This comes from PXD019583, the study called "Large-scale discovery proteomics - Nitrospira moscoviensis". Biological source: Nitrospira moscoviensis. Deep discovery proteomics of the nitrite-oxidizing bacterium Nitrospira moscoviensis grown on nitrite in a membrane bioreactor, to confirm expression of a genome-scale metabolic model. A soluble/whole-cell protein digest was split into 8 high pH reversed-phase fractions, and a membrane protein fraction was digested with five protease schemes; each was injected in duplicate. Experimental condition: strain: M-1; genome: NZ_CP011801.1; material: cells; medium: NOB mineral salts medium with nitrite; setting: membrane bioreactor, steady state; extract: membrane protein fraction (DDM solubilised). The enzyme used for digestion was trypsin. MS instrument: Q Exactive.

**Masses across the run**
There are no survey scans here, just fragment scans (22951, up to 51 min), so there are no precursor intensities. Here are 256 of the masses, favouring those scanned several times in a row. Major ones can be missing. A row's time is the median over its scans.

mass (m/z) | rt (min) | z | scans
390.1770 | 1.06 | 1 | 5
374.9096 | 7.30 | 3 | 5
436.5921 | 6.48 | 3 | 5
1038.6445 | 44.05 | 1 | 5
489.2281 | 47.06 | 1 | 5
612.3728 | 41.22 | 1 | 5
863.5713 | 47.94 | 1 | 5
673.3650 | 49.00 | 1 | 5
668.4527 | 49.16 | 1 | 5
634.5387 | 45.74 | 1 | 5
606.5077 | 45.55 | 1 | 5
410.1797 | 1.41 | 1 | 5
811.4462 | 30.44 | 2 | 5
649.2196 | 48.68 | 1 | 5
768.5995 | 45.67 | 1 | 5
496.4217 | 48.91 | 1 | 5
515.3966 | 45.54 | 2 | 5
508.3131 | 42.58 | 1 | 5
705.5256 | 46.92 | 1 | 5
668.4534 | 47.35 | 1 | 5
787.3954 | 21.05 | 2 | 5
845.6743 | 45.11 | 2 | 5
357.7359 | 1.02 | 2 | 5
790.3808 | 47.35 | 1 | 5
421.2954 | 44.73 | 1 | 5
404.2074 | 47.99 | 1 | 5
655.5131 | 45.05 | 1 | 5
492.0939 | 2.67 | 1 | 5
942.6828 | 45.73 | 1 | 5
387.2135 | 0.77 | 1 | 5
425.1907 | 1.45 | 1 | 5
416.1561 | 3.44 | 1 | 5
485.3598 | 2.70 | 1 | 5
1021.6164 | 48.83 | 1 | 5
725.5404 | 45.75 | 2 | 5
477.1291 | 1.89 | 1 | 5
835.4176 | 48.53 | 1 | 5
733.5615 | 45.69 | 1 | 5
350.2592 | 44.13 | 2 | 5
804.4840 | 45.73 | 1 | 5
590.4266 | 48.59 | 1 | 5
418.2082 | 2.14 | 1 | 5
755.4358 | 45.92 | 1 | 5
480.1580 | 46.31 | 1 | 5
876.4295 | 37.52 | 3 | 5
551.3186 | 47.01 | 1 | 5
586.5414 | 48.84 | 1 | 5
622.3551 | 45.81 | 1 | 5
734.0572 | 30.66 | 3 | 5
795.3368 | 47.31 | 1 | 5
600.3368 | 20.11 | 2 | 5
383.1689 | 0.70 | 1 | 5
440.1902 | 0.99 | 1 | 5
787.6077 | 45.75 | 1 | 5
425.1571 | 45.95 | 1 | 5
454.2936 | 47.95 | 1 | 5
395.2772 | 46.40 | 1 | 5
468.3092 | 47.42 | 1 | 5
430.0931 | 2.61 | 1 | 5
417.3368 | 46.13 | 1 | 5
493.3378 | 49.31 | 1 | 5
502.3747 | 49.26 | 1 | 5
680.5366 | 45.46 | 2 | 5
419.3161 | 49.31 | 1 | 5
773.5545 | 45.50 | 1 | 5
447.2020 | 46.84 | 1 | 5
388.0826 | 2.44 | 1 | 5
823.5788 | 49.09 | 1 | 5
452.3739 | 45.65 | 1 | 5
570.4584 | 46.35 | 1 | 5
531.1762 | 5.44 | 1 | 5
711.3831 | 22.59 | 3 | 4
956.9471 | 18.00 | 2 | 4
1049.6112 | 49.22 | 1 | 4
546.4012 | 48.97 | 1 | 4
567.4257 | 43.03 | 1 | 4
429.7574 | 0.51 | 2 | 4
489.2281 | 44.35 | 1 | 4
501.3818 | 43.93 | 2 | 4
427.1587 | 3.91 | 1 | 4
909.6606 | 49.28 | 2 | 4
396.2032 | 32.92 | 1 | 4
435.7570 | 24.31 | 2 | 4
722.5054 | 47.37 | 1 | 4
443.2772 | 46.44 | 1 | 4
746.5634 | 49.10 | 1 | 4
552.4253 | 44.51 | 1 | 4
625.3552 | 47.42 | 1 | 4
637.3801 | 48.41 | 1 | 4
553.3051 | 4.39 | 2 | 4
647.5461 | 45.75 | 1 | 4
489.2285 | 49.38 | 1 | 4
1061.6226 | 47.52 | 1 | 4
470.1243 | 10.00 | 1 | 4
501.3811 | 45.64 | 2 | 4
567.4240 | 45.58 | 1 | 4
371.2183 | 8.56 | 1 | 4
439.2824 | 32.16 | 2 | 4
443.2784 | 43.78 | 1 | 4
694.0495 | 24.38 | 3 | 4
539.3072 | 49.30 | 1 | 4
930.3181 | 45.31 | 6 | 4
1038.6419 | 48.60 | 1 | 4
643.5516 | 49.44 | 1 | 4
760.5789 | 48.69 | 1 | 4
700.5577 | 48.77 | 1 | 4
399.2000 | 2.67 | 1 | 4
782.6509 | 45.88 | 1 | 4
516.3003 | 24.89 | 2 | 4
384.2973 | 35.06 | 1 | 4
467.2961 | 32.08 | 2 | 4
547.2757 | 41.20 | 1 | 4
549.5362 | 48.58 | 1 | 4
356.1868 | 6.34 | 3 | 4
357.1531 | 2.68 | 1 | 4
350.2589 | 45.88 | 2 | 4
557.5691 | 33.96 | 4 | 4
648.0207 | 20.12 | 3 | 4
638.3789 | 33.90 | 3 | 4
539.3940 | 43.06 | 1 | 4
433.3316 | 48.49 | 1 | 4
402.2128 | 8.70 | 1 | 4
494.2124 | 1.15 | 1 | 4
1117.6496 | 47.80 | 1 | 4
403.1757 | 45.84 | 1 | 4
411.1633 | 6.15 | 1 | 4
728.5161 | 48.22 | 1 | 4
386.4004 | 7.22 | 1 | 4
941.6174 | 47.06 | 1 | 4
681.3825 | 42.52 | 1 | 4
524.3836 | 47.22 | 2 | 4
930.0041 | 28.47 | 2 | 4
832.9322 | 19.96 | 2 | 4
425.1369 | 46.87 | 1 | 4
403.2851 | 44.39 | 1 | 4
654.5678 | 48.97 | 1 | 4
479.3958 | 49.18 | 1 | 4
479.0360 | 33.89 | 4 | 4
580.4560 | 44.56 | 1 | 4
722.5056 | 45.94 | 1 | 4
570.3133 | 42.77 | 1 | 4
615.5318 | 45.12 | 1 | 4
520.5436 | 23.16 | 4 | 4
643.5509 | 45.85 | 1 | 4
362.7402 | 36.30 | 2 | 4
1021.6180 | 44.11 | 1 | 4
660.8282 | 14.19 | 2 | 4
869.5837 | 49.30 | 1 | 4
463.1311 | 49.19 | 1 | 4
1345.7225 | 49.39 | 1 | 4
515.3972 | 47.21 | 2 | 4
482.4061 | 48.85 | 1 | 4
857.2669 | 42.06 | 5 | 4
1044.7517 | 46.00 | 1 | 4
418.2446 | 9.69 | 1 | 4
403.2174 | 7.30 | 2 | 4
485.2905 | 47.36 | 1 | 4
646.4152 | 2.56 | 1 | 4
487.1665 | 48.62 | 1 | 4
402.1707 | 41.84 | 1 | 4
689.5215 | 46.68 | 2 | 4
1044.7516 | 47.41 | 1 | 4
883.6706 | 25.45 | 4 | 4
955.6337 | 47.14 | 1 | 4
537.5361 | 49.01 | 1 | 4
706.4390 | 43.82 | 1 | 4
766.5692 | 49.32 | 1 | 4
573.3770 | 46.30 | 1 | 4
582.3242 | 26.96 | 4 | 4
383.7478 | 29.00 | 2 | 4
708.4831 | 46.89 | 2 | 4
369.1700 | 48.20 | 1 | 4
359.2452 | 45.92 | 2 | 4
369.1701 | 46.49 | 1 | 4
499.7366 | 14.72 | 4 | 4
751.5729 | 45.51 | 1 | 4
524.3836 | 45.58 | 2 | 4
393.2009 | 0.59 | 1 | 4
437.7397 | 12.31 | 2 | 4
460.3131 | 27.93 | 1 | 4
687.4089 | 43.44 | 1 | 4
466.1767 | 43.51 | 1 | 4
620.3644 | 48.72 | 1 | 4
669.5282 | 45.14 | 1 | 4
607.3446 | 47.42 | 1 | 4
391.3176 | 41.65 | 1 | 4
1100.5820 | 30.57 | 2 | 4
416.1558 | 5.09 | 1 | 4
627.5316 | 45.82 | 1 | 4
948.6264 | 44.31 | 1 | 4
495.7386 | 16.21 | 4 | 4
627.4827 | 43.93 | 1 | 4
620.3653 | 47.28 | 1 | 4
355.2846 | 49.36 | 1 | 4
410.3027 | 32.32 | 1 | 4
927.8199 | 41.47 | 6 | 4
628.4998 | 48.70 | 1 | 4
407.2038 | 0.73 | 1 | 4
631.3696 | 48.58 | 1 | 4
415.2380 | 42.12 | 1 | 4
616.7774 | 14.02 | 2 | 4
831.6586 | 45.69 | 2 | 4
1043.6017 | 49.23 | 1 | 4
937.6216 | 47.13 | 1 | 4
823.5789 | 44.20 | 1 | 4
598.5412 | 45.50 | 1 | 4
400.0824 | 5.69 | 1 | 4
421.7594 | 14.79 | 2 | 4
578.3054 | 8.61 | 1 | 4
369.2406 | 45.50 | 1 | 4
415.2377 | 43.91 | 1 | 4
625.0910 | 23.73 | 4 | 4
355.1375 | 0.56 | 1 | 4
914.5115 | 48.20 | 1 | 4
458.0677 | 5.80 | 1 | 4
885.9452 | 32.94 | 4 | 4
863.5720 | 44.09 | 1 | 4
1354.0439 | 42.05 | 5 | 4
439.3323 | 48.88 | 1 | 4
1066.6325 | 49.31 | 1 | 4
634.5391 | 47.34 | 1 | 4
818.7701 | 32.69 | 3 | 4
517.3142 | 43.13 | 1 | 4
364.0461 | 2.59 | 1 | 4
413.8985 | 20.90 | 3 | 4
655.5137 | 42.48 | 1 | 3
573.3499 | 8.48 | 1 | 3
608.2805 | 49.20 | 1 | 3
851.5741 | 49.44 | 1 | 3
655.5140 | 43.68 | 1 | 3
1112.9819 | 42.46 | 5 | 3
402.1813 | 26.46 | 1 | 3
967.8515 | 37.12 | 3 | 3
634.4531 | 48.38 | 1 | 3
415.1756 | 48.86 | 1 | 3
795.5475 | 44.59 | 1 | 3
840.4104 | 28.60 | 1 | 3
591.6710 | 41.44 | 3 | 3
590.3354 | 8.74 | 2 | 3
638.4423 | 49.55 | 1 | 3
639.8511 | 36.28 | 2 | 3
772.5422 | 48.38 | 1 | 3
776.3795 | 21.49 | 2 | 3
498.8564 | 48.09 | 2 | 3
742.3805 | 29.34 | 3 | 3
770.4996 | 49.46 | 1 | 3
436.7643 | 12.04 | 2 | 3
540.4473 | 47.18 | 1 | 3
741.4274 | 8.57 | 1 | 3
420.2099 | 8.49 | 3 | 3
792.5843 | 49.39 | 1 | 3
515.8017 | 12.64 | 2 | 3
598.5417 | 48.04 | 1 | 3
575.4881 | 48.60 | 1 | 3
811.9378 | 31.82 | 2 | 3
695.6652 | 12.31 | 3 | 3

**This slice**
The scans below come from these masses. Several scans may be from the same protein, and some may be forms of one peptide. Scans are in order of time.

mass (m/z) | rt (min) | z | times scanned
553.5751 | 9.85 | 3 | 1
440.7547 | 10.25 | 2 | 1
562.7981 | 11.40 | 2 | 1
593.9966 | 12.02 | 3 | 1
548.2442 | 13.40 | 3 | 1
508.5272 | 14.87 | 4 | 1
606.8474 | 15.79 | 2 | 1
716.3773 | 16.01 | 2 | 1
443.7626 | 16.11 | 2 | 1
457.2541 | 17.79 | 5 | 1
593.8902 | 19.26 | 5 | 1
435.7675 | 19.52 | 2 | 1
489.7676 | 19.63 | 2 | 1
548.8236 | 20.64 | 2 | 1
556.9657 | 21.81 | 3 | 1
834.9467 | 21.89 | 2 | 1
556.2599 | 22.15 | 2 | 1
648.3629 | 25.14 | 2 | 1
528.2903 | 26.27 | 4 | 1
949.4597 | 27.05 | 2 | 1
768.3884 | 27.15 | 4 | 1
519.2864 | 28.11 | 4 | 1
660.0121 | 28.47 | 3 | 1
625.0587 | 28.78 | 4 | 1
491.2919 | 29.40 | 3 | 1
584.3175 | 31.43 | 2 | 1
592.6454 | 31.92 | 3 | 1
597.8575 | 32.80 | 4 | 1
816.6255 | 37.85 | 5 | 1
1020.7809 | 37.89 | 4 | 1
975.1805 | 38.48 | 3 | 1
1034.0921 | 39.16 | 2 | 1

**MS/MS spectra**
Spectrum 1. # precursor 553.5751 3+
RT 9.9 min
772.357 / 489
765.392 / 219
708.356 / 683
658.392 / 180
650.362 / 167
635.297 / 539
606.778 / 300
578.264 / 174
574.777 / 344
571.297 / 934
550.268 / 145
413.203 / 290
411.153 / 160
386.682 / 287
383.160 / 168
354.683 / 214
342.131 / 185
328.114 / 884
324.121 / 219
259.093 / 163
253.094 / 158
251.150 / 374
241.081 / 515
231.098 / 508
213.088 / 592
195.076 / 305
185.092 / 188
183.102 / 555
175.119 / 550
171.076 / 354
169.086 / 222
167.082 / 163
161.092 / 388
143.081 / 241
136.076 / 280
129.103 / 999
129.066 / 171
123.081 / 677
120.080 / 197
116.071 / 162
Rank 1: EETSPDDIHGM[Oxidation]NAAR, probability 90%
From: Pyruvate, phosphate dikinase (ppdK, A0A0K2GF53)
Fragment annotation: 175.119 -> y1+; 231.098 -> a2+; 241.081 -> b2-H2O+; 259.093 -> b2+; 328.114 -> int PDD; 342.131 -> b3-H2O+; 354.683 -> y7-CH4SO++; 386.682 -> y7++; 571.297 -> y6-CH4SO+; 574.777 -> y11-CH4SO++; 578.264 -> int PDDIH; 606.778 -> y11++; 635.297 -> y6+; 708.356 -> y7-CH4SO+; 772.357 -> y7+

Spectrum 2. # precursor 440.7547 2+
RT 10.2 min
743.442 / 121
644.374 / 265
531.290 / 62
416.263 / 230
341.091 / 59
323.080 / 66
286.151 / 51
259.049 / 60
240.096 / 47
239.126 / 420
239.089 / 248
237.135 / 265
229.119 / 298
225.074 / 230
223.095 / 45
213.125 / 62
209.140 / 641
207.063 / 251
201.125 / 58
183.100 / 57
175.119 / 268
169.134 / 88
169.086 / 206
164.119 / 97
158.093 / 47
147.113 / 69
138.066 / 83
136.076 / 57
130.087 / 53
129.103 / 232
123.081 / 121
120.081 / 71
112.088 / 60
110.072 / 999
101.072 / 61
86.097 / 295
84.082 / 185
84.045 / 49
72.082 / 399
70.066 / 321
Rank 1: HVIDLQR, probability 99%
From: LysM domain-containing protein (NITMOv2_3366, A0A0K2GFM2)
Fragment annotation: 72.082 -> imm. V; 84.045 -> imm. Q-NH3; 86.097 -> imm. L/I; 101.072 -> imm. Q; 110.072 -> imm. H; 112.088 -> imm. R-NH3; 158.093 -> y1-NH3+; 175.119 -> y1+; 201.125 -> int ID-CO; 209.140 -> a2+; 229.119 -> int ID; 237.135 -> b2+; 286.151 -> y2-NH3+; 416.263 -> y3+; 531.290 -> y4+; 644.374 -> y5+; 743.442 -> y6+

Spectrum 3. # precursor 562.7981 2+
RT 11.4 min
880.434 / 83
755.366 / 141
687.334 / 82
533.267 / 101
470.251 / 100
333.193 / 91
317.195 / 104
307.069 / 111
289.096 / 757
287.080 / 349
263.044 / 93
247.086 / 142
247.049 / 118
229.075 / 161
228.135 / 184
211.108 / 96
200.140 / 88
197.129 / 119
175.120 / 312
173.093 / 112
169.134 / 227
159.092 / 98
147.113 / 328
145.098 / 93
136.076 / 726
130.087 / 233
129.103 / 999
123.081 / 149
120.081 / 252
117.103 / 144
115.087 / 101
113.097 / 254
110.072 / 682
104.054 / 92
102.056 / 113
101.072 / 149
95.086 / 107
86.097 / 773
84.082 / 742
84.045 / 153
Rank 1: VQQAIDHWK, probability 99%
From: Glutamate synthase [NADPH] large chain (gltB, A0A0K2GHL8)
Fragment annotation: 84.045 -> imm. Q-NH3; 84.082 -> imm. K-NH3; 86.097 -> imm. L/I; 101.072 -> imm. Q; 110.072 -> imm. H; 129.103 -> y1-H2O+; 130.087 -> y1-NH3+; 147.113 -> y1+; 159.092 -> imm. W; 200.140 -> a2+; 211.108 -> b2-NH3+; 228.135 -> b2+; 333.193 -> y2+; 470.251 -> y3+; 880.434 -> y7-NH3+

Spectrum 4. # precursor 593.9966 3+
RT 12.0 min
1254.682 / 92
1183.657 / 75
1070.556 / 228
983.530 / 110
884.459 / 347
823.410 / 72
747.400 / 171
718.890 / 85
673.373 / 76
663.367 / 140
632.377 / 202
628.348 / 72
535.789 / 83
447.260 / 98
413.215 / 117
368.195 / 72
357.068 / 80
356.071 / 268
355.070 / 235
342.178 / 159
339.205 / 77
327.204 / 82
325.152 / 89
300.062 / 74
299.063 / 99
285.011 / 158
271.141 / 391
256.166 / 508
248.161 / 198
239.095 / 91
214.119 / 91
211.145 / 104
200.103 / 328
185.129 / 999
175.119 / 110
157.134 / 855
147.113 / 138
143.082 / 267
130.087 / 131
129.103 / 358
Rank 1: LAAAQAALSVHDGKGAATK, probability 99%
From: Pyruvate, phosphate dikinase (ppdK, A0A0K2GF53)
Fragment annotation: 129.103 -> y1-H2O+; 130.087 -> y1-NH3+; 143.082 -> int AA; 147.113 -> y1+; 157.134 -> a2+; 185.129 -> b2+; 200.103 -> int AQ; 214.119 -> int AAA; 248.161 -> y2+; 256.166 -> b3+; 271.141 -> int AAQ; 327.204 -> b4+; 342.178 -> int AAAQ; 447.260 -> y5+; 535.789 -> y11++; 632.377 -> y7+; 663.367 -> y14++; 747.400 -> y8+; 884.459 -> y9+; 983.530 -> y10+; 1070.556 -> y11+; 1183.657 -> y12+; 1254.682 -> y13+

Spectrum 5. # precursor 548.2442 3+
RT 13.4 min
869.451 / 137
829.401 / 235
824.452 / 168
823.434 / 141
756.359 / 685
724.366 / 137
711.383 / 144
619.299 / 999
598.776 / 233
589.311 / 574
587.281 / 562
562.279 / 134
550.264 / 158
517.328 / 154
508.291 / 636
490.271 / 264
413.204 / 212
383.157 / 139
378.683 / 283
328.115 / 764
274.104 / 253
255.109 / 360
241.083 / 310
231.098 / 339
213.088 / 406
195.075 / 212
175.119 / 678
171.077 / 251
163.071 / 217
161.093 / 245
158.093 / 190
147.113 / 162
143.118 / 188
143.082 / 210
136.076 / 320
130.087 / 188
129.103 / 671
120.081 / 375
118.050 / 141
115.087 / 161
Relative to scan 1, the neutral mass is about 15.99 Da lighter. Recurring here: scan 1's y1+. Moved by the same mass, divided by the ion's charge: that scan's y6+ to 619.299, y7+ to 756.359, y7++ to 378.683, y11++ to 598.776.
Rank 1: EETSPDDIHGMNAAR, probability 90%
From: Pyruvate, phosphate dikinase (ppdK, A0A0K2GF53)
Fragment annotation: 158.093 -> y1-NH3+; 175.119 -> y1+; 231.098 -> a2+; 241.083 -> b2-H2O+; 328.115 -> int PDD; 378.683 -> y7++; 562.279 -> y5+; 598.776 -> y11++; 619.299 -> y6+; 756.359 -> y7+; 869.451 -> y8+
Probable second peptide in the scan: DRVTDIGYR (2+, m/z 547.78): 508.291 -> y4+; 587.281 -> b5+; 724.366 -> y6+; 823.434 -> y7+

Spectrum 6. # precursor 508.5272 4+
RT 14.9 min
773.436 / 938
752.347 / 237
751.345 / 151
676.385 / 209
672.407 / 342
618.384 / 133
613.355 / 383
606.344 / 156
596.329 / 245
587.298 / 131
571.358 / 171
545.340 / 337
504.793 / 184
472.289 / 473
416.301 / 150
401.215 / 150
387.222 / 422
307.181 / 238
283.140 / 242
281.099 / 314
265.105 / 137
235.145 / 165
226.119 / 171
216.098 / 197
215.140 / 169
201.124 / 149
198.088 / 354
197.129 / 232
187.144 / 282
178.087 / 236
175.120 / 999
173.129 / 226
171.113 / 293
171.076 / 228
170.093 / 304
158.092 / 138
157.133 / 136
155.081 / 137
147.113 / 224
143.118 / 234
Rank 1: QSPESRPGIAPANLPGAGRR, probability 60%; else something else, probability 40%
From: LysM domain-containing protein (NITMOv2_3366, A0A0K2GFM2), if the peptide is right
Fragment annotation: 158.092 -> y1-NH3+; 175.120 -> y1+; 198.088 -> b2-H2O+; 216.098 -> b2+; 226.119 -> int PGA; 283.140 -> int PAN; 307.181 -> y6++; 504.793 -> y10++; 596.329 -> y6-NH3+; 613.355 -> y6+

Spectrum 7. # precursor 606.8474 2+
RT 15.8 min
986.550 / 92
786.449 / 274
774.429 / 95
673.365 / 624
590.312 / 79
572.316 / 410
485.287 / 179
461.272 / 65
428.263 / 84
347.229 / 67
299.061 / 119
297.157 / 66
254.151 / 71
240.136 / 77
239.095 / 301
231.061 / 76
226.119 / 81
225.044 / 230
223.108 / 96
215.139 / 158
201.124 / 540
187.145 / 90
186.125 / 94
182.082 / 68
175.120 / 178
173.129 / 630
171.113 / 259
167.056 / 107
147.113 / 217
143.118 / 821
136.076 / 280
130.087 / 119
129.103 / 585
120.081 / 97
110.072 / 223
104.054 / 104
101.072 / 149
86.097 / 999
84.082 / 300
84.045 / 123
Rank 1: none found

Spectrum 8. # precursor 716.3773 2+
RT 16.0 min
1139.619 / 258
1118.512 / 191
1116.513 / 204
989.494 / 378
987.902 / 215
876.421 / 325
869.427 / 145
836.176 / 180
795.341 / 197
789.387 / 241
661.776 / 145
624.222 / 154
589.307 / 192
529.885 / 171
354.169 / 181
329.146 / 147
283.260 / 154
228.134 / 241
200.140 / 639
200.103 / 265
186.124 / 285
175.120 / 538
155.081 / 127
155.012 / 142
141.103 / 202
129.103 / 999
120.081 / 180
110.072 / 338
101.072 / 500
Rank 1: unknown

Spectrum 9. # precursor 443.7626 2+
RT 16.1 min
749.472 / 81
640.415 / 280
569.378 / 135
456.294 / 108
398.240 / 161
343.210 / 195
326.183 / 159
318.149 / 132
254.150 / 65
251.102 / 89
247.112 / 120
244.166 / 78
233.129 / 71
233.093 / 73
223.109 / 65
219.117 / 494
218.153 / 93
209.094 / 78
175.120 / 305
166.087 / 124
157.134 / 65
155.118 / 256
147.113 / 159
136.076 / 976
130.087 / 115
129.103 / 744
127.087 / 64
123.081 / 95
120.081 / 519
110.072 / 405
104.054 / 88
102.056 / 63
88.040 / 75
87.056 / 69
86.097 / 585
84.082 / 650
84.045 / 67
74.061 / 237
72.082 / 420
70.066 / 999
Rank 1: M[Oxidation]VALLPAR, probability 99%
From: Putative cyclase (NITMOv2_2228, A0A0K2GCQ4)
Fragment annotation: 70.066 -> imm. P; 72.082 -> imm. V; 86.097 -> imm. L/I; 104.054 -> imm. M; 175.120 -> y1+; 219.117 -> a2+; 247.112 -> b2+; 254.150 -> b3-CH4SO+; 318.149 -> b3+; 326.183 -> y3-NH3+; 343.210 -> y3+; 456.294 -> y4+; 569.378 -> y5+; 640.415 -> y6+

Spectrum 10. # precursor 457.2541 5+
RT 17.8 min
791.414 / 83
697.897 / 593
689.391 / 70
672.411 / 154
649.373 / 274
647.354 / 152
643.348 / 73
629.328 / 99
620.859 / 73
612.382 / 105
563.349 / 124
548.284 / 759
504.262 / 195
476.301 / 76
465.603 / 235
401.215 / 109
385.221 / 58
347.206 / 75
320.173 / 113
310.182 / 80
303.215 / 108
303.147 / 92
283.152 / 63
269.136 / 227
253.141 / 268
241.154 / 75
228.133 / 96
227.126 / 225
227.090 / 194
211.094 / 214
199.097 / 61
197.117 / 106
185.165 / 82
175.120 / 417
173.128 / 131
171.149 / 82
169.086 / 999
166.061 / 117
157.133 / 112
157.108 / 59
Rank 1: YRLDVSGPPGDQTKRPVLQR, probability 99%
From: Outer membrane lipoprotein-sorting protein (NITMOv2_1466, A0A0K2GAB4)
Fragment annotation: 157.108 -> y1-H2O+; 175.120 -> y1+; 303.147 -> b2-NH3+; 320.173 -> b2+; 385.221 -> int RLD; 465.603 -> y12+++; 548.284 -> b4+; 563.349 -> y9++; 612.382 -> y5+; 620.859 -> y10++; 647.354 -> b5+; 649.373 -> y11++; 689.391 -> y12-NH3++; 697.897 -> y12++; 791.414 -> b7+

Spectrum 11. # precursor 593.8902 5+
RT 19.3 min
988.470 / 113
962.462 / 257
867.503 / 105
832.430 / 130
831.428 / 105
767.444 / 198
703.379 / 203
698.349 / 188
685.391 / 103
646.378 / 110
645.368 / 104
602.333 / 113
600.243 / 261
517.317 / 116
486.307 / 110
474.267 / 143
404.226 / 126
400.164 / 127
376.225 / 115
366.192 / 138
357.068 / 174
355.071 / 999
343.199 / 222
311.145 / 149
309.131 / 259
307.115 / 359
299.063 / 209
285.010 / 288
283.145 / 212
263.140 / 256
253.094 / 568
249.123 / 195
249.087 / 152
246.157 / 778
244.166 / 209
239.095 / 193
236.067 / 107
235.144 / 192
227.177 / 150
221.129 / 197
Rank 1: DHFEAILDHKKEEM[Oxidation]GVTHETQLDAR, probability 90%
From: Pyruvate, phosphate dikinase (ppdK, A0A0K2GF53)
Fragment annotation: 246.157 -> y2+; 253.094 -> b2+; 343.199 -> int TQL; 400.164 -> b3+; 474.267 -> y4+; 600.243 -> b5+; 602.333 -> y5+; 703.379 -> y6+; 832.430 -> y7+

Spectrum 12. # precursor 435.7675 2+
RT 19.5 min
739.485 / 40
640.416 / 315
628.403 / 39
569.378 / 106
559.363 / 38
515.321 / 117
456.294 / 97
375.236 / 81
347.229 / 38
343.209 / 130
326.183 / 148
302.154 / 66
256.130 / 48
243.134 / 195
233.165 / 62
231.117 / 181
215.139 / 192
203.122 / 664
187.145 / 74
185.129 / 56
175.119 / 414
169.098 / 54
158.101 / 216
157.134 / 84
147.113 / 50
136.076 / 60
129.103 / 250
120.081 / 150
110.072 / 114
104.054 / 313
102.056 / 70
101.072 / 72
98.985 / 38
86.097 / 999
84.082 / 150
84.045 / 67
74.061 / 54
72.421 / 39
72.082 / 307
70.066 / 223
Relative to scan 9, this peptide measures about 15.99 Da lighter. The peaks in common include scan 9's y1+, y3+, y4+, y5+ and y6+. Moved by the same mass: that scan's b2+ to 231.117, b3+ to 302.154.
Rank 1: MVALLPAR, probability 99%
From: Putative cyclase (NITMOv2_2228, A0A0K2GCQ4)
Fragment annotation: 70.066 -> imm. P; 72.082 -> imm. V; 86.097 -> imm. L/I; 104.054 -> imm. M; 157.134 -> int AL-CO; 169.098 -> int PA; 175.119 -> y1+; 185.129 -> int AL; 203.122 -> a2+; 231.117 -> b2+; 302.154 -> b3+; 326.183 -> y3-NH3+; 343.209 -> y3+; 456.294 -> y4+; 569.378 -> y5+; 640.416 -> y6+; 739.485 -> y7+

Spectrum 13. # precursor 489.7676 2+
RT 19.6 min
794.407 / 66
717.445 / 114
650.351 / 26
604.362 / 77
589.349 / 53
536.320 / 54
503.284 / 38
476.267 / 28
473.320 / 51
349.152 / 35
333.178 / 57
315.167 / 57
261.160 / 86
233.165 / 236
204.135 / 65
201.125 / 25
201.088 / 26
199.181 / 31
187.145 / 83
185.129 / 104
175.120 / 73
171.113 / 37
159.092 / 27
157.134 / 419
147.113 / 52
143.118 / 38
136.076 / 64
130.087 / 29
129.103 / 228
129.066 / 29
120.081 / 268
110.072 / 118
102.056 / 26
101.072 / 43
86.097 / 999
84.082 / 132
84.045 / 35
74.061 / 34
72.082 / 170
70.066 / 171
Rank 1: ALGSFGIEGK, probability 99%
From: DNA translocase FtsK 2 (ftsK, A0A0K2G7I9)
Fragment annotation: 84.045 -> imm. E-H2O; 84.082 -> imm. K-NH3; 86.097 -> imm. L/I; 102.056 -> imm. E; 120.081 -> imm. F; 129.103 -> y1-H2O+; 130.087 -> y1-NH3+; 143.118 -> int LG-CO; 147.113 -> y1+; 157.134 -> a2+; 171.113 -> int LG; 185.129 -> b2+; 204.135 -> y2+; 315.167 -> y3-H2O+; 333.178 -> y3+; 349.152 -> int GSFG; 503.284 -> y5+; 650.351 -> y6+; 794.407 -> y8+

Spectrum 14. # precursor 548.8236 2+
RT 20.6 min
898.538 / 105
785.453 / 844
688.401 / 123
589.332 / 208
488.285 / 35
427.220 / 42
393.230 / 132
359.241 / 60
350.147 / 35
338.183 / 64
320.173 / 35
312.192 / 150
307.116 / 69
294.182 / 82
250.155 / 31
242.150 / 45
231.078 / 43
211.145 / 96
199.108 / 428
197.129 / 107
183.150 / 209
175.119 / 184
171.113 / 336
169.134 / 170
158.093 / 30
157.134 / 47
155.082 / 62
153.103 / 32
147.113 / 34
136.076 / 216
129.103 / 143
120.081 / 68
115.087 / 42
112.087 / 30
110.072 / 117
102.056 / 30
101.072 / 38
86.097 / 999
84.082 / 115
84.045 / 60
Rank 1: TPLPVTELAR, probability 99%
From: Pyruvate, phosphate dikinase (ppdK, A0A0K2GF53)
Fragment annotation: 84.045 -> imm. E-H2O; 86.097 -> imm. L/I; 102.056 -> imm. E; 112.087 -> imm. R-NH3; 158.093 -> y1-NH3+; 169.134 -> int PV-CO; 171.113 -> a2+; 175.119 -> y1+; 183.150 -> int PL-CO; 197.129 -> int PV; 199.108 -> b2+; 211.145 -> int PL; 294.182 -> b3-H2O+; 312.192 -> b3+; 359.241 -> y3+; 393.230 -> y7++; 427.220 -> int PVTE; 488.285 -> y4+; 589.332 -> y5+; 688.401 -> y6+; 785.453 -> y7+; 898.538 -> y8+

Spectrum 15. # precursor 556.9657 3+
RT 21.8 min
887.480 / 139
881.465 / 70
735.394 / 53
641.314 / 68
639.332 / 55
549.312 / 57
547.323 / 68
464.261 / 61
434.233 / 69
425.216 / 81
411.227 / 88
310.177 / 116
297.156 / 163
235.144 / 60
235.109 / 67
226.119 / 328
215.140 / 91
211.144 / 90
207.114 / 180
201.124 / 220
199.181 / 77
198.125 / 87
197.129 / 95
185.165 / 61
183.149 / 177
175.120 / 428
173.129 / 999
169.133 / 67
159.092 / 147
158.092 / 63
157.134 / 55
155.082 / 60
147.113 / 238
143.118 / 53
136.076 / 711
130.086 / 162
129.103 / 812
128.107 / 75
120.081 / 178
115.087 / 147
Rank 1: TVPQAYKELEVTYK, probability 90%
From: Pyruvate, phosphate dikinase (ppdK, A0A0K2GF53)
Fragment annotation: 129.103 -> y1-H2O+; 130.086 -> y1-NH3+; 136.076 -> imm. Y; 147.113 -> y1+; 173.129 -> a2+; 201.124 -> b2+; 297.156 -> int PQA; 310.177 -> y2+; 411.227 -> y3+; 639.332 -> y5+; 735.394 -> y6-NH3+; 881.465 -> y7+

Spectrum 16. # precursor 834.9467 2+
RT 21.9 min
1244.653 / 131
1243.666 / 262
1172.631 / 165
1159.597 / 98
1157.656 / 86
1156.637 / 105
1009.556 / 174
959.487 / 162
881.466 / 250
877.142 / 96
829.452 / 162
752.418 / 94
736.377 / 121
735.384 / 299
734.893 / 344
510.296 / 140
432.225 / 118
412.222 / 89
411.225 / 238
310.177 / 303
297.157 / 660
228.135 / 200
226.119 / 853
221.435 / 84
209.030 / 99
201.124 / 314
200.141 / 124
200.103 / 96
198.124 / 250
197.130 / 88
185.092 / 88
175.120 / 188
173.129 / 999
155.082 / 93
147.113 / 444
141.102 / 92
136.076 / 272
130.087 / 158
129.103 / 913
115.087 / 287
The same neutral mass as scan 15, at another charge and at about the same time. Recurring here: that scan's b2+, y1+, y2+, y3+ and y7+.
Rank 1: TVPQAYKELEVTYK, probability 99%
From: Pyruvate, phosphate dikinase (ppdK, A0A0K2GF53)
Fragment annotation: 129.103 -> y1-H2O+; 130.087 -> y1-NH3+; 136.076 -> imm. Y; 147.113 -> y1+; 173.129 -> a2+; 197.130 -> int VP; 198.124 -> int PQ-CO; 200.103 -> int QA; 201.124 -> b2+; 226.119 -> int PQ; 297.157 -> int PQA; 310.177 -> y2+; 411.225 -> y3+; 432.225 -> y7-H2O++; 510.296 -> y4+; 734.893 -> y12++; 735.384 -> y6-NH3+; 752.418 -> y6+; 881.466 -> y7+; 1009.556 -> y8+; 1159.597 -> b10+; 1172.631 -> y9+; 1243.666 -> y10+

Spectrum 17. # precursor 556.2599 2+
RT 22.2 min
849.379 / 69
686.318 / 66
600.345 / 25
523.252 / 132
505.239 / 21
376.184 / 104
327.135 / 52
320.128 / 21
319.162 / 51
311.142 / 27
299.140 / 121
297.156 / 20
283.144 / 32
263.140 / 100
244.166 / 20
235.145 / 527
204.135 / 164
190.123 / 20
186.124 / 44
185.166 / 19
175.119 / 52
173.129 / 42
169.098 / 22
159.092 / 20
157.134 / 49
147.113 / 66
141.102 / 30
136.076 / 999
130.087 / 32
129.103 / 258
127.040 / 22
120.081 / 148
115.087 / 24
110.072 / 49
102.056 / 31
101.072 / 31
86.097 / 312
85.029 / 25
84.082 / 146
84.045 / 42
Rank 1: YVYYFGDGK, probability 99%
From: Pyruvate, phosphate dikinase (ppdK, A0A0K2GF53)
Fragment annotation: 84.082 -> imm. K-NH3; 120.081 -> imm. F; 129.103 -> y1-H2O+; 130.087 -> y1-NH3+; 136.076 -> imm. Y; 147.113 -> y1+; 186.124 -> y2-H2O+; 204.135 -> y2+; 235.145 -> a2+; 263.140 -> b2+; 283.144 -> int YF-CO; 299.140 -> int YY-CO; 311.142 -> int YF; 319.162 -> y3+; 327.135 -> int YY; 376.184 -> y4+; 505.239 -> y5-H2O+; 523.252 -> y5+; 686.318 -> y6+; 849.379 -> y7+

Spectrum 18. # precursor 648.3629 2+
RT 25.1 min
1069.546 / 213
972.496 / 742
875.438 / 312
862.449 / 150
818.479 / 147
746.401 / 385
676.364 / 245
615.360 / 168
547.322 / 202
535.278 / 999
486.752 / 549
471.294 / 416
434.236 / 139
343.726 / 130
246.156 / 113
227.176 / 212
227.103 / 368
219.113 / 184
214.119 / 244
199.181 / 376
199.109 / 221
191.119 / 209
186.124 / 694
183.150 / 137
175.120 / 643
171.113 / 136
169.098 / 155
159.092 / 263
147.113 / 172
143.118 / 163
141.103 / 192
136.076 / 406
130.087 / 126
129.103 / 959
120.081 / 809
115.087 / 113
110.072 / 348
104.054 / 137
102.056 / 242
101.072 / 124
Rank 1: LLPPEMNAALAR, probability 99%
From: Putative Proteasome, alpha subunit (NITMOv2_0804, A0A0K2G8P9)
Fragment annotation: 102.056 -> imm. E; 104.054 -> imm. M; 175.120 -> y1+; 199.181 -> a2+; 227.176 -> b2+; 246.156 -> y2+; 486.752 -> y9++; 535.278 -> y10++; 615.360 -> y6+; 746.401 -> y7+; 875.438 -> y8+; 972.496 -> y9+; 1069.546 -> y10+

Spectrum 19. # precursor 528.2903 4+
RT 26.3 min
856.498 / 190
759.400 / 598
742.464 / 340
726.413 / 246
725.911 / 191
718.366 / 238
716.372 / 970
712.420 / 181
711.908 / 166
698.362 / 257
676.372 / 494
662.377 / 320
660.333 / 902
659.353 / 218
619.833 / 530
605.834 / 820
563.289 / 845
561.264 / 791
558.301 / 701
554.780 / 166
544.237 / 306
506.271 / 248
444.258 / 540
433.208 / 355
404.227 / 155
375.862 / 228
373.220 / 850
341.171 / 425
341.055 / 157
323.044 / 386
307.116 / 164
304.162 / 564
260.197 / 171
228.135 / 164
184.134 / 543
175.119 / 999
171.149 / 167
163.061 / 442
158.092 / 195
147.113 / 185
Rank 1: RLWFDRHNLLVVQEER, probability 99%
From: Outer membrane lipoprotein-sorting protein (NITMOv2_1466, A0A0K2GAB4)
Fragment annotation: 158.092 -> y1-NH3+; 175.119 -> y1+; 228.135 -> int NL; 304.162 -> y2+; 375.862 -> b8+++; 433.208 -> y3+; 506.271 -> b7++; 544.237 -> y4-NH3+; 554.780 -> b8-NH3++; 561.264 -> y4+; 563.289 -> b8++; 619.833 -> b9++; 660.333 -> y5+; 676.372 -> b10++; 718.366 -> b5+; 725.911 -> b11++; 726.413 -> b11++ 13C; 759.400 -> y6+

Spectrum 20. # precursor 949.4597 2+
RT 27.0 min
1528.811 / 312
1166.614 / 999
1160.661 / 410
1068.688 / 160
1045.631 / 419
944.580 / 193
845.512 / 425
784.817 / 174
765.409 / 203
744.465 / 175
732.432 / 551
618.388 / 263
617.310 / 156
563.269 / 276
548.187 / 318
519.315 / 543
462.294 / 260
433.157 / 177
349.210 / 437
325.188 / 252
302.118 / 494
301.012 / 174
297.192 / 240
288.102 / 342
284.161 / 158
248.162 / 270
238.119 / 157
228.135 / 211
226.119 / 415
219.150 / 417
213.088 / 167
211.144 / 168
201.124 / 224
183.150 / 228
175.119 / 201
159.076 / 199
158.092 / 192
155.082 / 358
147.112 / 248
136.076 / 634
Rank 1: ASM[Oxidation]PGMM[Oxidation]DTVLNVGLTTK, probability 50%; else ASM[Oxidation]PGM[Oxidation]MDTVLNVGLTTK, probability 35%; else ASMPGM[Oxidation]M[Oxidation]DTVLNVGLTTK, probability 15%
The peaks do not settle the modification site.
From: Pyruvate, phosphate dikinase (ppdK, A0A0K2GF53)
Fragment annotation (first sequence): 147.112 -> y1+; 159.076 -> b2+; 248.162 -> y2+; 288.102 -> b3-H2O+; 302.118 -> int M[Oxidation]PG; 349.210 -> y3+; 433.157 -> int M[Oxidation]PGM; 462.294 -> y4+; 519.315 -> y5+; 548.187 -> int PGMM[Oxidation]D; 618.388 -> y6+; 732.432 -> y7+; 845.512 -> y8+; 944.580 -> y9+; 1045.631 -> y10+; 1160.661 -> y11+; 1528.811 -> y15-CH4SO+

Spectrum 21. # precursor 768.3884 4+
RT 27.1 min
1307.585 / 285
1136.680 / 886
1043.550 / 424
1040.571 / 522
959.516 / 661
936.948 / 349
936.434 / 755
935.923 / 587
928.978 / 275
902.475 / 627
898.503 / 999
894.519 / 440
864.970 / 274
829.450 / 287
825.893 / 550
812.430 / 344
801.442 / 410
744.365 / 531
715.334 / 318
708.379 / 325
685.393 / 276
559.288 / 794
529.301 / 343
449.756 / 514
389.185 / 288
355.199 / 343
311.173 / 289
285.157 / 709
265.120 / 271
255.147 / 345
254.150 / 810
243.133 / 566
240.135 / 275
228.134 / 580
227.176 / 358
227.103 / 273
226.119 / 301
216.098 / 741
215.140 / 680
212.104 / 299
Rank 1: SSKPGTLISASGIGYYGASDDRVLDESAPR isolated at M+1, probability 60%; else something else, probability 40%
From: Epimerase family protein YfcH (NITMOv2_0139, A0A0K2G6U5), if the peptide is right
Fragment annotation: 255.147 -> y2-NH3+; 285.157 -> b3-H2O+; 559.288 -> y5+; 744.365 -> y14++; 825.893 -> y15++; 935.923 -> y17++

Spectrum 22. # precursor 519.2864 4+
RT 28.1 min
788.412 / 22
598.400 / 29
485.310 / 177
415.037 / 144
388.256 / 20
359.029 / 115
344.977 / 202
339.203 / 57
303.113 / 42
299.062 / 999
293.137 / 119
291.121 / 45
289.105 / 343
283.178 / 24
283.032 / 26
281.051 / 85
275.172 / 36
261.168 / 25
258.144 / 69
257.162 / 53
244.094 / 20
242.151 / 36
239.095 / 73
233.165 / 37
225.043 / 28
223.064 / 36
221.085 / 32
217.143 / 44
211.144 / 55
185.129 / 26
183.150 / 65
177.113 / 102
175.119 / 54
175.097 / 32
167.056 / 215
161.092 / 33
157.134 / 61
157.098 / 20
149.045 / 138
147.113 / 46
Rank 1: TSEEREKFLDQLLPLQK, probability 90%
From: Pyruvate, phosphate dikinase (ppdK, A0A0K2GF53)
Fragment annotation: 147.113 -> y1+; 161.092 -> a2+; 257.162 -> y2-H2O+; 258.144 -> y2-NH3+; 275.172 -> y2+; 293.137 -> b5-H2O++; 388.256 -> y3+; 485.310 -> y4+; 598.400 -> y5+

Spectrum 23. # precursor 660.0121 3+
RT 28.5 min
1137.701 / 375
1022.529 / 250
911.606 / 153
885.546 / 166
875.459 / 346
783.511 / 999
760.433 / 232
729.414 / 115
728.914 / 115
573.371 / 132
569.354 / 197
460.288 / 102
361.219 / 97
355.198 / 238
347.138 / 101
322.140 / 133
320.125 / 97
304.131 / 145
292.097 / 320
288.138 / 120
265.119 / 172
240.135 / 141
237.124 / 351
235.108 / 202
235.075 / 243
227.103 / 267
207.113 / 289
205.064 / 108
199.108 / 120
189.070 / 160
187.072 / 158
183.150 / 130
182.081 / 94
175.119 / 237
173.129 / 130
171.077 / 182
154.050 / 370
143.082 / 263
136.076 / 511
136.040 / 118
Rank 1: SM[Oxidation]GMVFGDPEKPLLVSVR, probability 98%
From: Pyruvate, phosphate dikinase (ppdK, A0A0K2GF53)
Fragment annotation: 171.077 -> b2-CH4SO+; 175.119 -> y1+; 235.075 -> b2+; 288.138 -> int GMV; 292.097 -> b3+; 320.125 -> int FGD; 355.198 -> int PEK; 361.219 -> y3+; 460.288 -> y4+; 569.354 -> y10++; 573.371 -> y5+; 728.914 -> y13++; 729.414 -> y13++ 13C; 783.511 -> y7+; 911.606 -> y8+; 1137.701 -> y10+

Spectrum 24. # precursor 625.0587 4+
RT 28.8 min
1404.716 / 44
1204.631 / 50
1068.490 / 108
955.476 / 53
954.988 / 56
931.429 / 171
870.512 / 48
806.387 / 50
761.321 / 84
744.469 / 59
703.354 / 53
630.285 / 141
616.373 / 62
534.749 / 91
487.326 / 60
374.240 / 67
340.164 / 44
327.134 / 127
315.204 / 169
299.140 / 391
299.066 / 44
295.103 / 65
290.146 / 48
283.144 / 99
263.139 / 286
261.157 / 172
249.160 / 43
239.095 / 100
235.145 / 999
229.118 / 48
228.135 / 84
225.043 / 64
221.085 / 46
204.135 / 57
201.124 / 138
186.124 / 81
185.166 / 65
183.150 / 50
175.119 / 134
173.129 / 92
Rank 1: YVYYFGDGKAEGASNMKELLGGK, probability 90%
From: Pyruvate, phosphate dikinase (ppdK, A0A0K2GF53)
Fragment annotation: 186.124 -> y2-H2O+; 204.135 -> y2+; 228.135 -> int LGG; 235.145 -> a2+; 261.157 -> y3+; 263.139 -> b2+; 299.140 -> int YY-CO; 327.134 -> int YY; 374.240 -> y4+; 487.326 -> y5+; 616.373 -> y6+; 744.469 -> y7+; 954.988 -> y19++; 1204.631 -> y12+; 1404.716 -> y14+

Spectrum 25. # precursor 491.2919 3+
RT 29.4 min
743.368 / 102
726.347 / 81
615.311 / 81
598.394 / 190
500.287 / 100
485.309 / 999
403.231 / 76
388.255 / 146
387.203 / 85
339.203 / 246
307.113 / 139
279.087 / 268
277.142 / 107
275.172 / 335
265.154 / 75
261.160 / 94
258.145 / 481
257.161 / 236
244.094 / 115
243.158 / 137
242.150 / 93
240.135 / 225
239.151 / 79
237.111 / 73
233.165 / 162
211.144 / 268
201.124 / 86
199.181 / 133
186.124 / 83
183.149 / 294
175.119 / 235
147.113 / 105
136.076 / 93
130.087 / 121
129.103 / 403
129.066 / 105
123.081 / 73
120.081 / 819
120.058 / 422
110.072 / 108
Against scan 22, this peptide measures about 602.26 Da lighter. The peaks in common include that scan's y1+, y2+, y3+, y4+ and y5+.
Rank 1: EKFLDQLLPLQK, probability 99%
From: Pyruvate, phosphate dikinase (ppdK, A0A0K2GF53)
Fragment annotation: 120.081 -> imm. F; 129.103 -> y1-H2O+; 130.087 -> y1-NH3+; 147.113 -> y1+; 183.149 -> int LP-CO; 211.144 -> int LP; 233.165 -> int FL-CO; 240.135 -> b2-H2O+; 242.150 -> int QL; 243.158 -> y4++; 244.094 -> int DQ; 257.161 -> y2-H2O+; 258.145 -> b2+; 261.160 -> int FL; 275.172 -> y2+; 339.203 -> int PLQ; 387.203 -> b3-H2O+; 388.255 -> y3+; 485.309 -> y4+; 500.287 -> b4-H2O+; 598.394 -> y5+; 615.311 -> b5-H2O+; 743.368 -> b6-H2O+

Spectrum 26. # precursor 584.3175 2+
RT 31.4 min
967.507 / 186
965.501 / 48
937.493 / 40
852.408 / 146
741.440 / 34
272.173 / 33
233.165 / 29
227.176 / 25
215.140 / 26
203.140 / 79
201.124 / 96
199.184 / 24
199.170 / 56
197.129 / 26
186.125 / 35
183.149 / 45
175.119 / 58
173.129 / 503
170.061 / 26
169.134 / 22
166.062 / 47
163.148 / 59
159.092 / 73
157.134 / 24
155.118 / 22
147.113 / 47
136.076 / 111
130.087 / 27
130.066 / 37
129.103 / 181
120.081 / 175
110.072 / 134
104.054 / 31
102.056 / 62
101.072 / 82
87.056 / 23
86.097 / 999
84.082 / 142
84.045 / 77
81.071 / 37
Rank 1: no confident match

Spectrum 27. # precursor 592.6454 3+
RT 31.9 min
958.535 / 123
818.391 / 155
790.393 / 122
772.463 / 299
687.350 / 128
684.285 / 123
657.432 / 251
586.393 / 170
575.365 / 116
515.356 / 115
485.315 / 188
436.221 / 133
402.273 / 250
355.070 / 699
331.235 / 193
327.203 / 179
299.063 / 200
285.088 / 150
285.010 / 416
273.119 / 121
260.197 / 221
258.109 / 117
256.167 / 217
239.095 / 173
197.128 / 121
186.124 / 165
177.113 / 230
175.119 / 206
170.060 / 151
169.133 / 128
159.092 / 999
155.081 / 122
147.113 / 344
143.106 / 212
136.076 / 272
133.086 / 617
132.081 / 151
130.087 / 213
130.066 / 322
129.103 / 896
Rank 1: GKSYPPGMWDAALAALK, probability 99%
From: Pyruvate, phosphate dikinase (ppdK, A0A0K2GF53)
Fragment annotation: 129.103 -> y1-H2O+; 130.087 -> y1-NH3+; 136.076 -> imm. Y; 147.113 -> y1+; 155.081 -> int PG; 159.092 -> imm. W; 186.124 -> b2+; 256.167 -> int AAL; 258.109 -> int DAA; 260.197 -> y2+; 327.203 -> int AALA; 331.235 -> y3+; 402.273 -> y4+; 436.221 -> b4+; 515.356 -> y5+; 586.393 -> y6+; 657.432 -> y7+; 684.285 -> int PPGMWD; 687.350 -> b7+; 772.463 -> y8+; 790.393 -> a8+; 818.391 -> b8+; 958.535 -> y9+

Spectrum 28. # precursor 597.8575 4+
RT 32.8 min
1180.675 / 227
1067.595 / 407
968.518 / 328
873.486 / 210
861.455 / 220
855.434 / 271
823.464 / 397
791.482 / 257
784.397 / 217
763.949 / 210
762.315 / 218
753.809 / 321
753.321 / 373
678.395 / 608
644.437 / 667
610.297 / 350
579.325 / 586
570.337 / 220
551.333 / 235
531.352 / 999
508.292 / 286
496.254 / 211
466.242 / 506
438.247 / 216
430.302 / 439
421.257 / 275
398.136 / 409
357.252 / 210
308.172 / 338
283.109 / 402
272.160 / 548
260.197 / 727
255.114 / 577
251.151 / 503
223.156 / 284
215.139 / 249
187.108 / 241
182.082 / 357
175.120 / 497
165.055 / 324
Rank 1: ASGIHLVLATQRPSVDVLTGLIK, probability 90%
From: DNA translocase FtsK 2 (ftsK, A0A0K2G7I9)
Fragment annotation: 260.197 -> y2+; 272.160 -> int LTG; 308.172 -> int GIH; 421.257 -> y8-NH3++; 430.302 -> y4+; 438.247 -> a5+; 466.242 -> b5+; 531.352 -> y5+; 551.333 -> a6+; 579.325 -> b6+; 644.437 -> y6+; 678.395 -> b7+; 763.949 -> y14++; 791.482 -> b8+; 823.464 -> b16++

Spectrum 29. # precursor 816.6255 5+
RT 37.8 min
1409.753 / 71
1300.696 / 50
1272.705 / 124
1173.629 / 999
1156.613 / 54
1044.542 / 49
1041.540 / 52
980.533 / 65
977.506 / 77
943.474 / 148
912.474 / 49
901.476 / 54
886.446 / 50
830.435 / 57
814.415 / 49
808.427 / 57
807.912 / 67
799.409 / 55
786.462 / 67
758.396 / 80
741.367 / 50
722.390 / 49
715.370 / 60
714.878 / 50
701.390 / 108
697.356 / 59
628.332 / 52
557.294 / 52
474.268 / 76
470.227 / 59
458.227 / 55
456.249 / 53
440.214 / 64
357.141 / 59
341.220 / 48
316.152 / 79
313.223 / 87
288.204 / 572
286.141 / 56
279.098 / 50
Rank 1: AVGIDTASIDYGQSTGFEAHVVLLSHHVPVFENLADLR isolated at M+1, probability 90%
From: Putative cyclase (NITMOv2_2228, A0A0K2GCQ4)
Fragment annotation: 279.098 -> int DY; 286.141 -> int GID; 288.204 -> y2+; 313.223 -> a4+; 316.152 -> int SID; 341.220 -> b4+; 456.249 -> b5+; 474.268 -> y4+; 557.294 -> b6+; 628.332 -> b7+; 697.356 -> b8-H2O+; 701.390 -> y6+; 715.370 -> b8+; 808.427 -> y14-H2O++; 830.435 -> y7+; 943.474 -> b10+; 977.506 -> y8+; 1156.613 -> y10-NH3+; 1173.629 -> y10+; 1272.705 -> y11+; 1409.753 -> y12+

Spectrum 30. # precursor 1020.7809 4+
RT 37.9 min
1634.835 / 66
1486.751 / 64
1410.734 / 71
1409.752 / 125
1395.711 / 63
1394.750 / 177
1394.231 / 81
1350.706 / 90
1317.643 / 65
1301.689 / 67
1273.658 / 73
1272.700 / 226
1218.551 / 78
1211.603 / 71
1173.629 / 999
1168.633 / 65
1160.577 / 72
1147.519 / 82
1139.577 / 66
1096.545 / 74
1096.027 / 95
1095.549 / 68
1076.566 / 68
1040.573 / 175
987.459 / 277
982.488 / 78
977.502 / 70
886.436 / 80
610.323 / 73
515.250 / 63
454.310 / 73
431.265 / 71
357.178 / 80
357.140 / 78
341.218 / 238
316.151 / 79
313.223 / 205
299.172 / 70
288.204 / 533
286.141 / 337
Rank 1: AVGIDTASIDYGQSTGFEAHVVLLSHHVPVFENLADLR isolated at M+2, probability 90%
From: Putative cyclase (NITMOv2_2228, A0A0K2GCQ4)
Fragment annotation: 286.141 -> int GID; 288.204 -> y2+; 299.172 -> int NLA; 313.223 -> a4+; 316.151 -> int SID; 341.218 -> b4+; 357.178 -> int ENL; 610.323 -> b7-H2O+; 977.502 -> y8+; 1076.566 -> y9+; 1173.629 -> y10+; 1272.700 -> y11+; 1350.706 -> y24++; 1394.231 -> y25++; 1409.752 -> y12+; 1486.751 -> y27++

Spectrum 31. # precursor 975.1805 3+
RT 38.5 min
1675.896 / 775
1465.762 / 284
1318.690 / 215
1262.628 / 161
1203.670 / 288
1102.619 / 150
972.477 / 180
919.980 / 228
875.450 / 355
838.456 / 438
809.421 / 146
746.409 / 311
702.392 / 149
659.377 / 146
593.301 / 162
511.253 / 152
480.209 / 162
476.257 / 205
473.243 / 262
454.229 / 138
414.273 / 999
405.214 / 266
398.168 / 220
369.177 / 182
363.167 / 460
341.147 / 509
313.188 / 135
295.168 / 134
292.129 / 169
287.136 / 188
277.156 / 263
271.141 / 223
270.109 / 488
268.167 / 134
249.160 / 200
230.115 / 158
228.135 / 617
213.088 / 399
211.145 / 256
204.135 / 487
Rank 1: VGPDQLAQYLYPIFDTKVESGSTPLGK, probability 99%
From: Pyruvate, phosphate dikinase (ppdK, A0A0K2GF53)
Fragment annotation: 204.135 -> y2+; 211.145 -> int PI; 213.088 -> int PD; 249.160 -> y5-H2O++; 268.167 -> int PLG; 270.109 -> int GPD; 277.156 -> int YL; 292.129 -> int QY; 313.188 -> int QLA; 341.147 -> int PDQ; 363.167 -> int AQY; 369.177 -> b4+; 398.168 -> int GPDQ; 405.214 -> int QYL; 414.273 -> y4+; 454.229 -> int PDQL; 473.243 -> int PIFD; 480.209 -> b5-NH3+; 593.301 -> b6-NH3+; 659.377 -> y7+; 746.409 -> y8+; 809.421 -> b8+; 838.456 -> y16++; 875.450 -> y9+; 919.980 -> y17++; 972.477 -> b9+; 1102.619 -> y11+; 1203.670 -> y12+; 1318.690 -> y13+; 1465.762 -> y14+; 1675.896 -> y16+

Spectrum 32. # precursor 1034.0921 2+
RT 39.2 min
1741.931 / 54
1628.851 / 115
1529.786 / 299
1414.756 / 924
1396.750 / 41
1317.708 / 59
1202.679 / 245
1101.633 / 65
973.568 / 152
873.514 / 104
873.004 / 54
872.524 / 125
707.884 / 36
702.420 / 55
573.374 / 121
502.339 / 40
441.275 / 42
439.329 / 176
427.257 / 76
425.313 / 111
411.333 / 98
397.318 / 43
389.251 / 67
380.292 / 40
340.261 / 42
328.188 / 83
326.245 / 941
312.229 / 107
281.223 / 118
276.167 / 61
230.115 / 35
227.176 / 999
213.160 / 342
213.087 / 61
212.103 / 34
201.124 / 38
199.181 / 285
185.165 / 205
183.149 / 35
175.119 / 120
Rank 1: LLVLVDPDTQTGLEALLTR, probability 99%
From: Uncharacterized protein (NITMOv2_1173, A0A0K2G9R6)
Fragment annotation: 175.119 -> y1+; 185.165 -> int LV-CO; 199.181 -> a2+; 212.103 -> int TQ-H2O; 213.087 -> int DP; 213.160 -> int LV; 227.176 -> b2+; 230.115 -> int TQ; 276.167 -> y2+; 312.229 -> int VLV; 326.245 -> b3+; 328.188 -> int LVD; 389.251 -> y3+; 411.333 -> a4+; 425.313 -> int LVLV; 427.257 -> int VLVD; 439.329 -> b4+; 502.339 -> y4+; 573.374 -> y5+; 702.420 -> y6+; 707.884 -> y13++; 872.524 -> y8+; 973.568 -> y9+; 1101.633 -> y10+; 1202.679 -> y11+; 1317.708 -> y12+; 1396.750 -> y13-H2O+; 1414.756 -> y13+; 1529.786 -> y14+; 1628.851 -> y15+; 1741.931 -> y16+

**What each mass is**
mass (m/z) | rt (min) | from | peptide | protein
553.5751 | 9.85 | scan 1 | EETSPDDIHGM[Oxidation]NAAR | ppdK
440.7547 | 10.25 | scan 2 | HVIDLQR | LysM domain-containing protein (A0A0K2GFM2)
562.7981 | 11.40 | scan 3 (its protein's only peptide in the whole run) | VQQAIDHWK | gltB (rests on one peptide)
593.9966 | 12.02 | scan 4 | LAAAQAALSVHDGKGAATK | ppdK
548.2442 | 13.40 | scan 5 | EETSPDDIHGMNAAR | ppdK
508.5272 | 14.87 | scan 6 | QSPESRPGIAPANLPGAGRR (uncertain) | LysM domain-containing protein (A0A0K2GFM2), if the peptide is right
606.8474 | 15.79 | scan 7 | unlabelled | -
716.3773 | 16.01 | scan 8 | unlabelled | -
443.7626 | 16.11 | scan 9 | M[Oxidation]VALLPAR | Putative cyclase (A0A0K2GCQ4)
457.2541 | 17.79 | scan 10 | YRLDVSGPPGDQTKRPVLQR | Outer membrane lipoprotein-sorting protein (A0A0K2GAB4)
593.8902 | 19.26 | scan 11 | DHFEAILDHKKEEM[Oxidation]GVTHETQLDAR | ppdK
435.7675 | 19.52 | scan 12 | MVALLPAR | Putative cyclase (A0A0K2GCQ4)
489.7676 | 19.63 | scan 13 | ALGSFGIEGK | ftsK
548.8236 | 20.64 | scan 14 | TPLPVTELAR | ppdK
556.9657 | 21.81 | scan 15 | TVPQAYKELEVTYK | ppdK
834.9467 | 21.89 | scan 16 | TVPQAYKELEVTYK | ppdK
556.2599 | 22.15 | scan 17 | YVYYFGDGK | ppdK
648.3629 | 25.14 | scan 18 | LLPPEMNAALAR | Putative Proteasome, alpha subunit (A0A0K2G8P9)
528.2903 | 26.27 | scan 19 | RLWFDRHNLLVVQEER | Outer membrane lipoprotein-sorting protein (A0A0K2GAB4)
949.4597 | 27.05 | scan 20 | ASM[Oxidation]PGMM[Oxidation]DTVLNVGLTTK (site uncertain) | ppdK
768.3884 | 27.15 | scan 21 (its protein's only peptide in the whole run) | SSKPGTLISASGIGYYGASDDRVLDESAPR isolated at M+1 (uncertain) | Epimerase family protein YfcH (A0A0K2G6U5), if the peptide is right (rests on one peptide)
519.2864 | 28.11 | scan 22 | TSEEREKFLDQLLPLQK | ppdK
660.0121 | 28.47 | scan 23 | SM[Oxidation]GMVFGDPEKPLLVSVR | ppdK
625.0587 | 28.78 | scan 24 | YVYYFGDGKAEGASNMKELLGGK | ppdK
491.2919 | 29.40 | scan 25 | EKFLDQLLPLQK | ppdK
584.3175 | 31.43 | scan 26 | unlabelled | -
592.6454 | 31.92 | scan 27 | GKSYPPGMWDAALAALK | ppdK
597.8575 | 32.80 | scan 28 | ASGIHLVLATQRPSVDVLTGLIK | ftsK
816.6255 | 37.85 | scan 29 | AVGIDTASIDYGQSTGFEAHVVLLSHHVPVFENLADLR isolated at M+1 | Putative cyclase (A0A0K2GCQ4)
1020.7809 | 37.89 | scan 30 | AVGIDTASIDYGQSTGFEAHVVLLSHHVPVFENLADLR isolated at M+2 | Putative cyclase (A0A0K2GCQ4)
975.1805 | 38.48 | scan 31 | VGPDQLAQYLYPIFDTKVESGSTPLGK | ppdK
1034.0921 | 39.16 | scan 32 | LLVLVDPDTQTGLEALLTR | Uncharacterized protein (A0A0K2G9R6)

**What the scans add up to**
- Scans 1, 4, 5, 11, 14, 15, 16, 17, 20, 22, 23, 24, 25, 27 and 31: 13 peptides of Pyruvate, phosphate dikinase (ppdK, A0A0K2GF53). These scans cover residues 5-27, 59-75, 80-97, 102-119, 155-179, 291-314, 372-398, 433-447, 601-617 and 889-907 of its 935 residues.
- Scans 9, 12, 29 and 30: 2 peptides of Putative cyclase (NITMOv2_2228, A0A0K2GCQ4). These scans cover residues 206-243 and 269-276 of its 276 residues.
- Scans 10 and 19: 2 peptides of Outer membrane lipoprotein-sorting protein (NITMOv2_1466, A0A0K2GAB4). These scans cover residues 183-218 of its 294 residues.
- Scans 13 and 28: 2 peptides of DNA translocase FtsK 2 (ftsK, A0A0K2G7I9). These scans cover residues 328-337 and 627-649 of its 809 residues.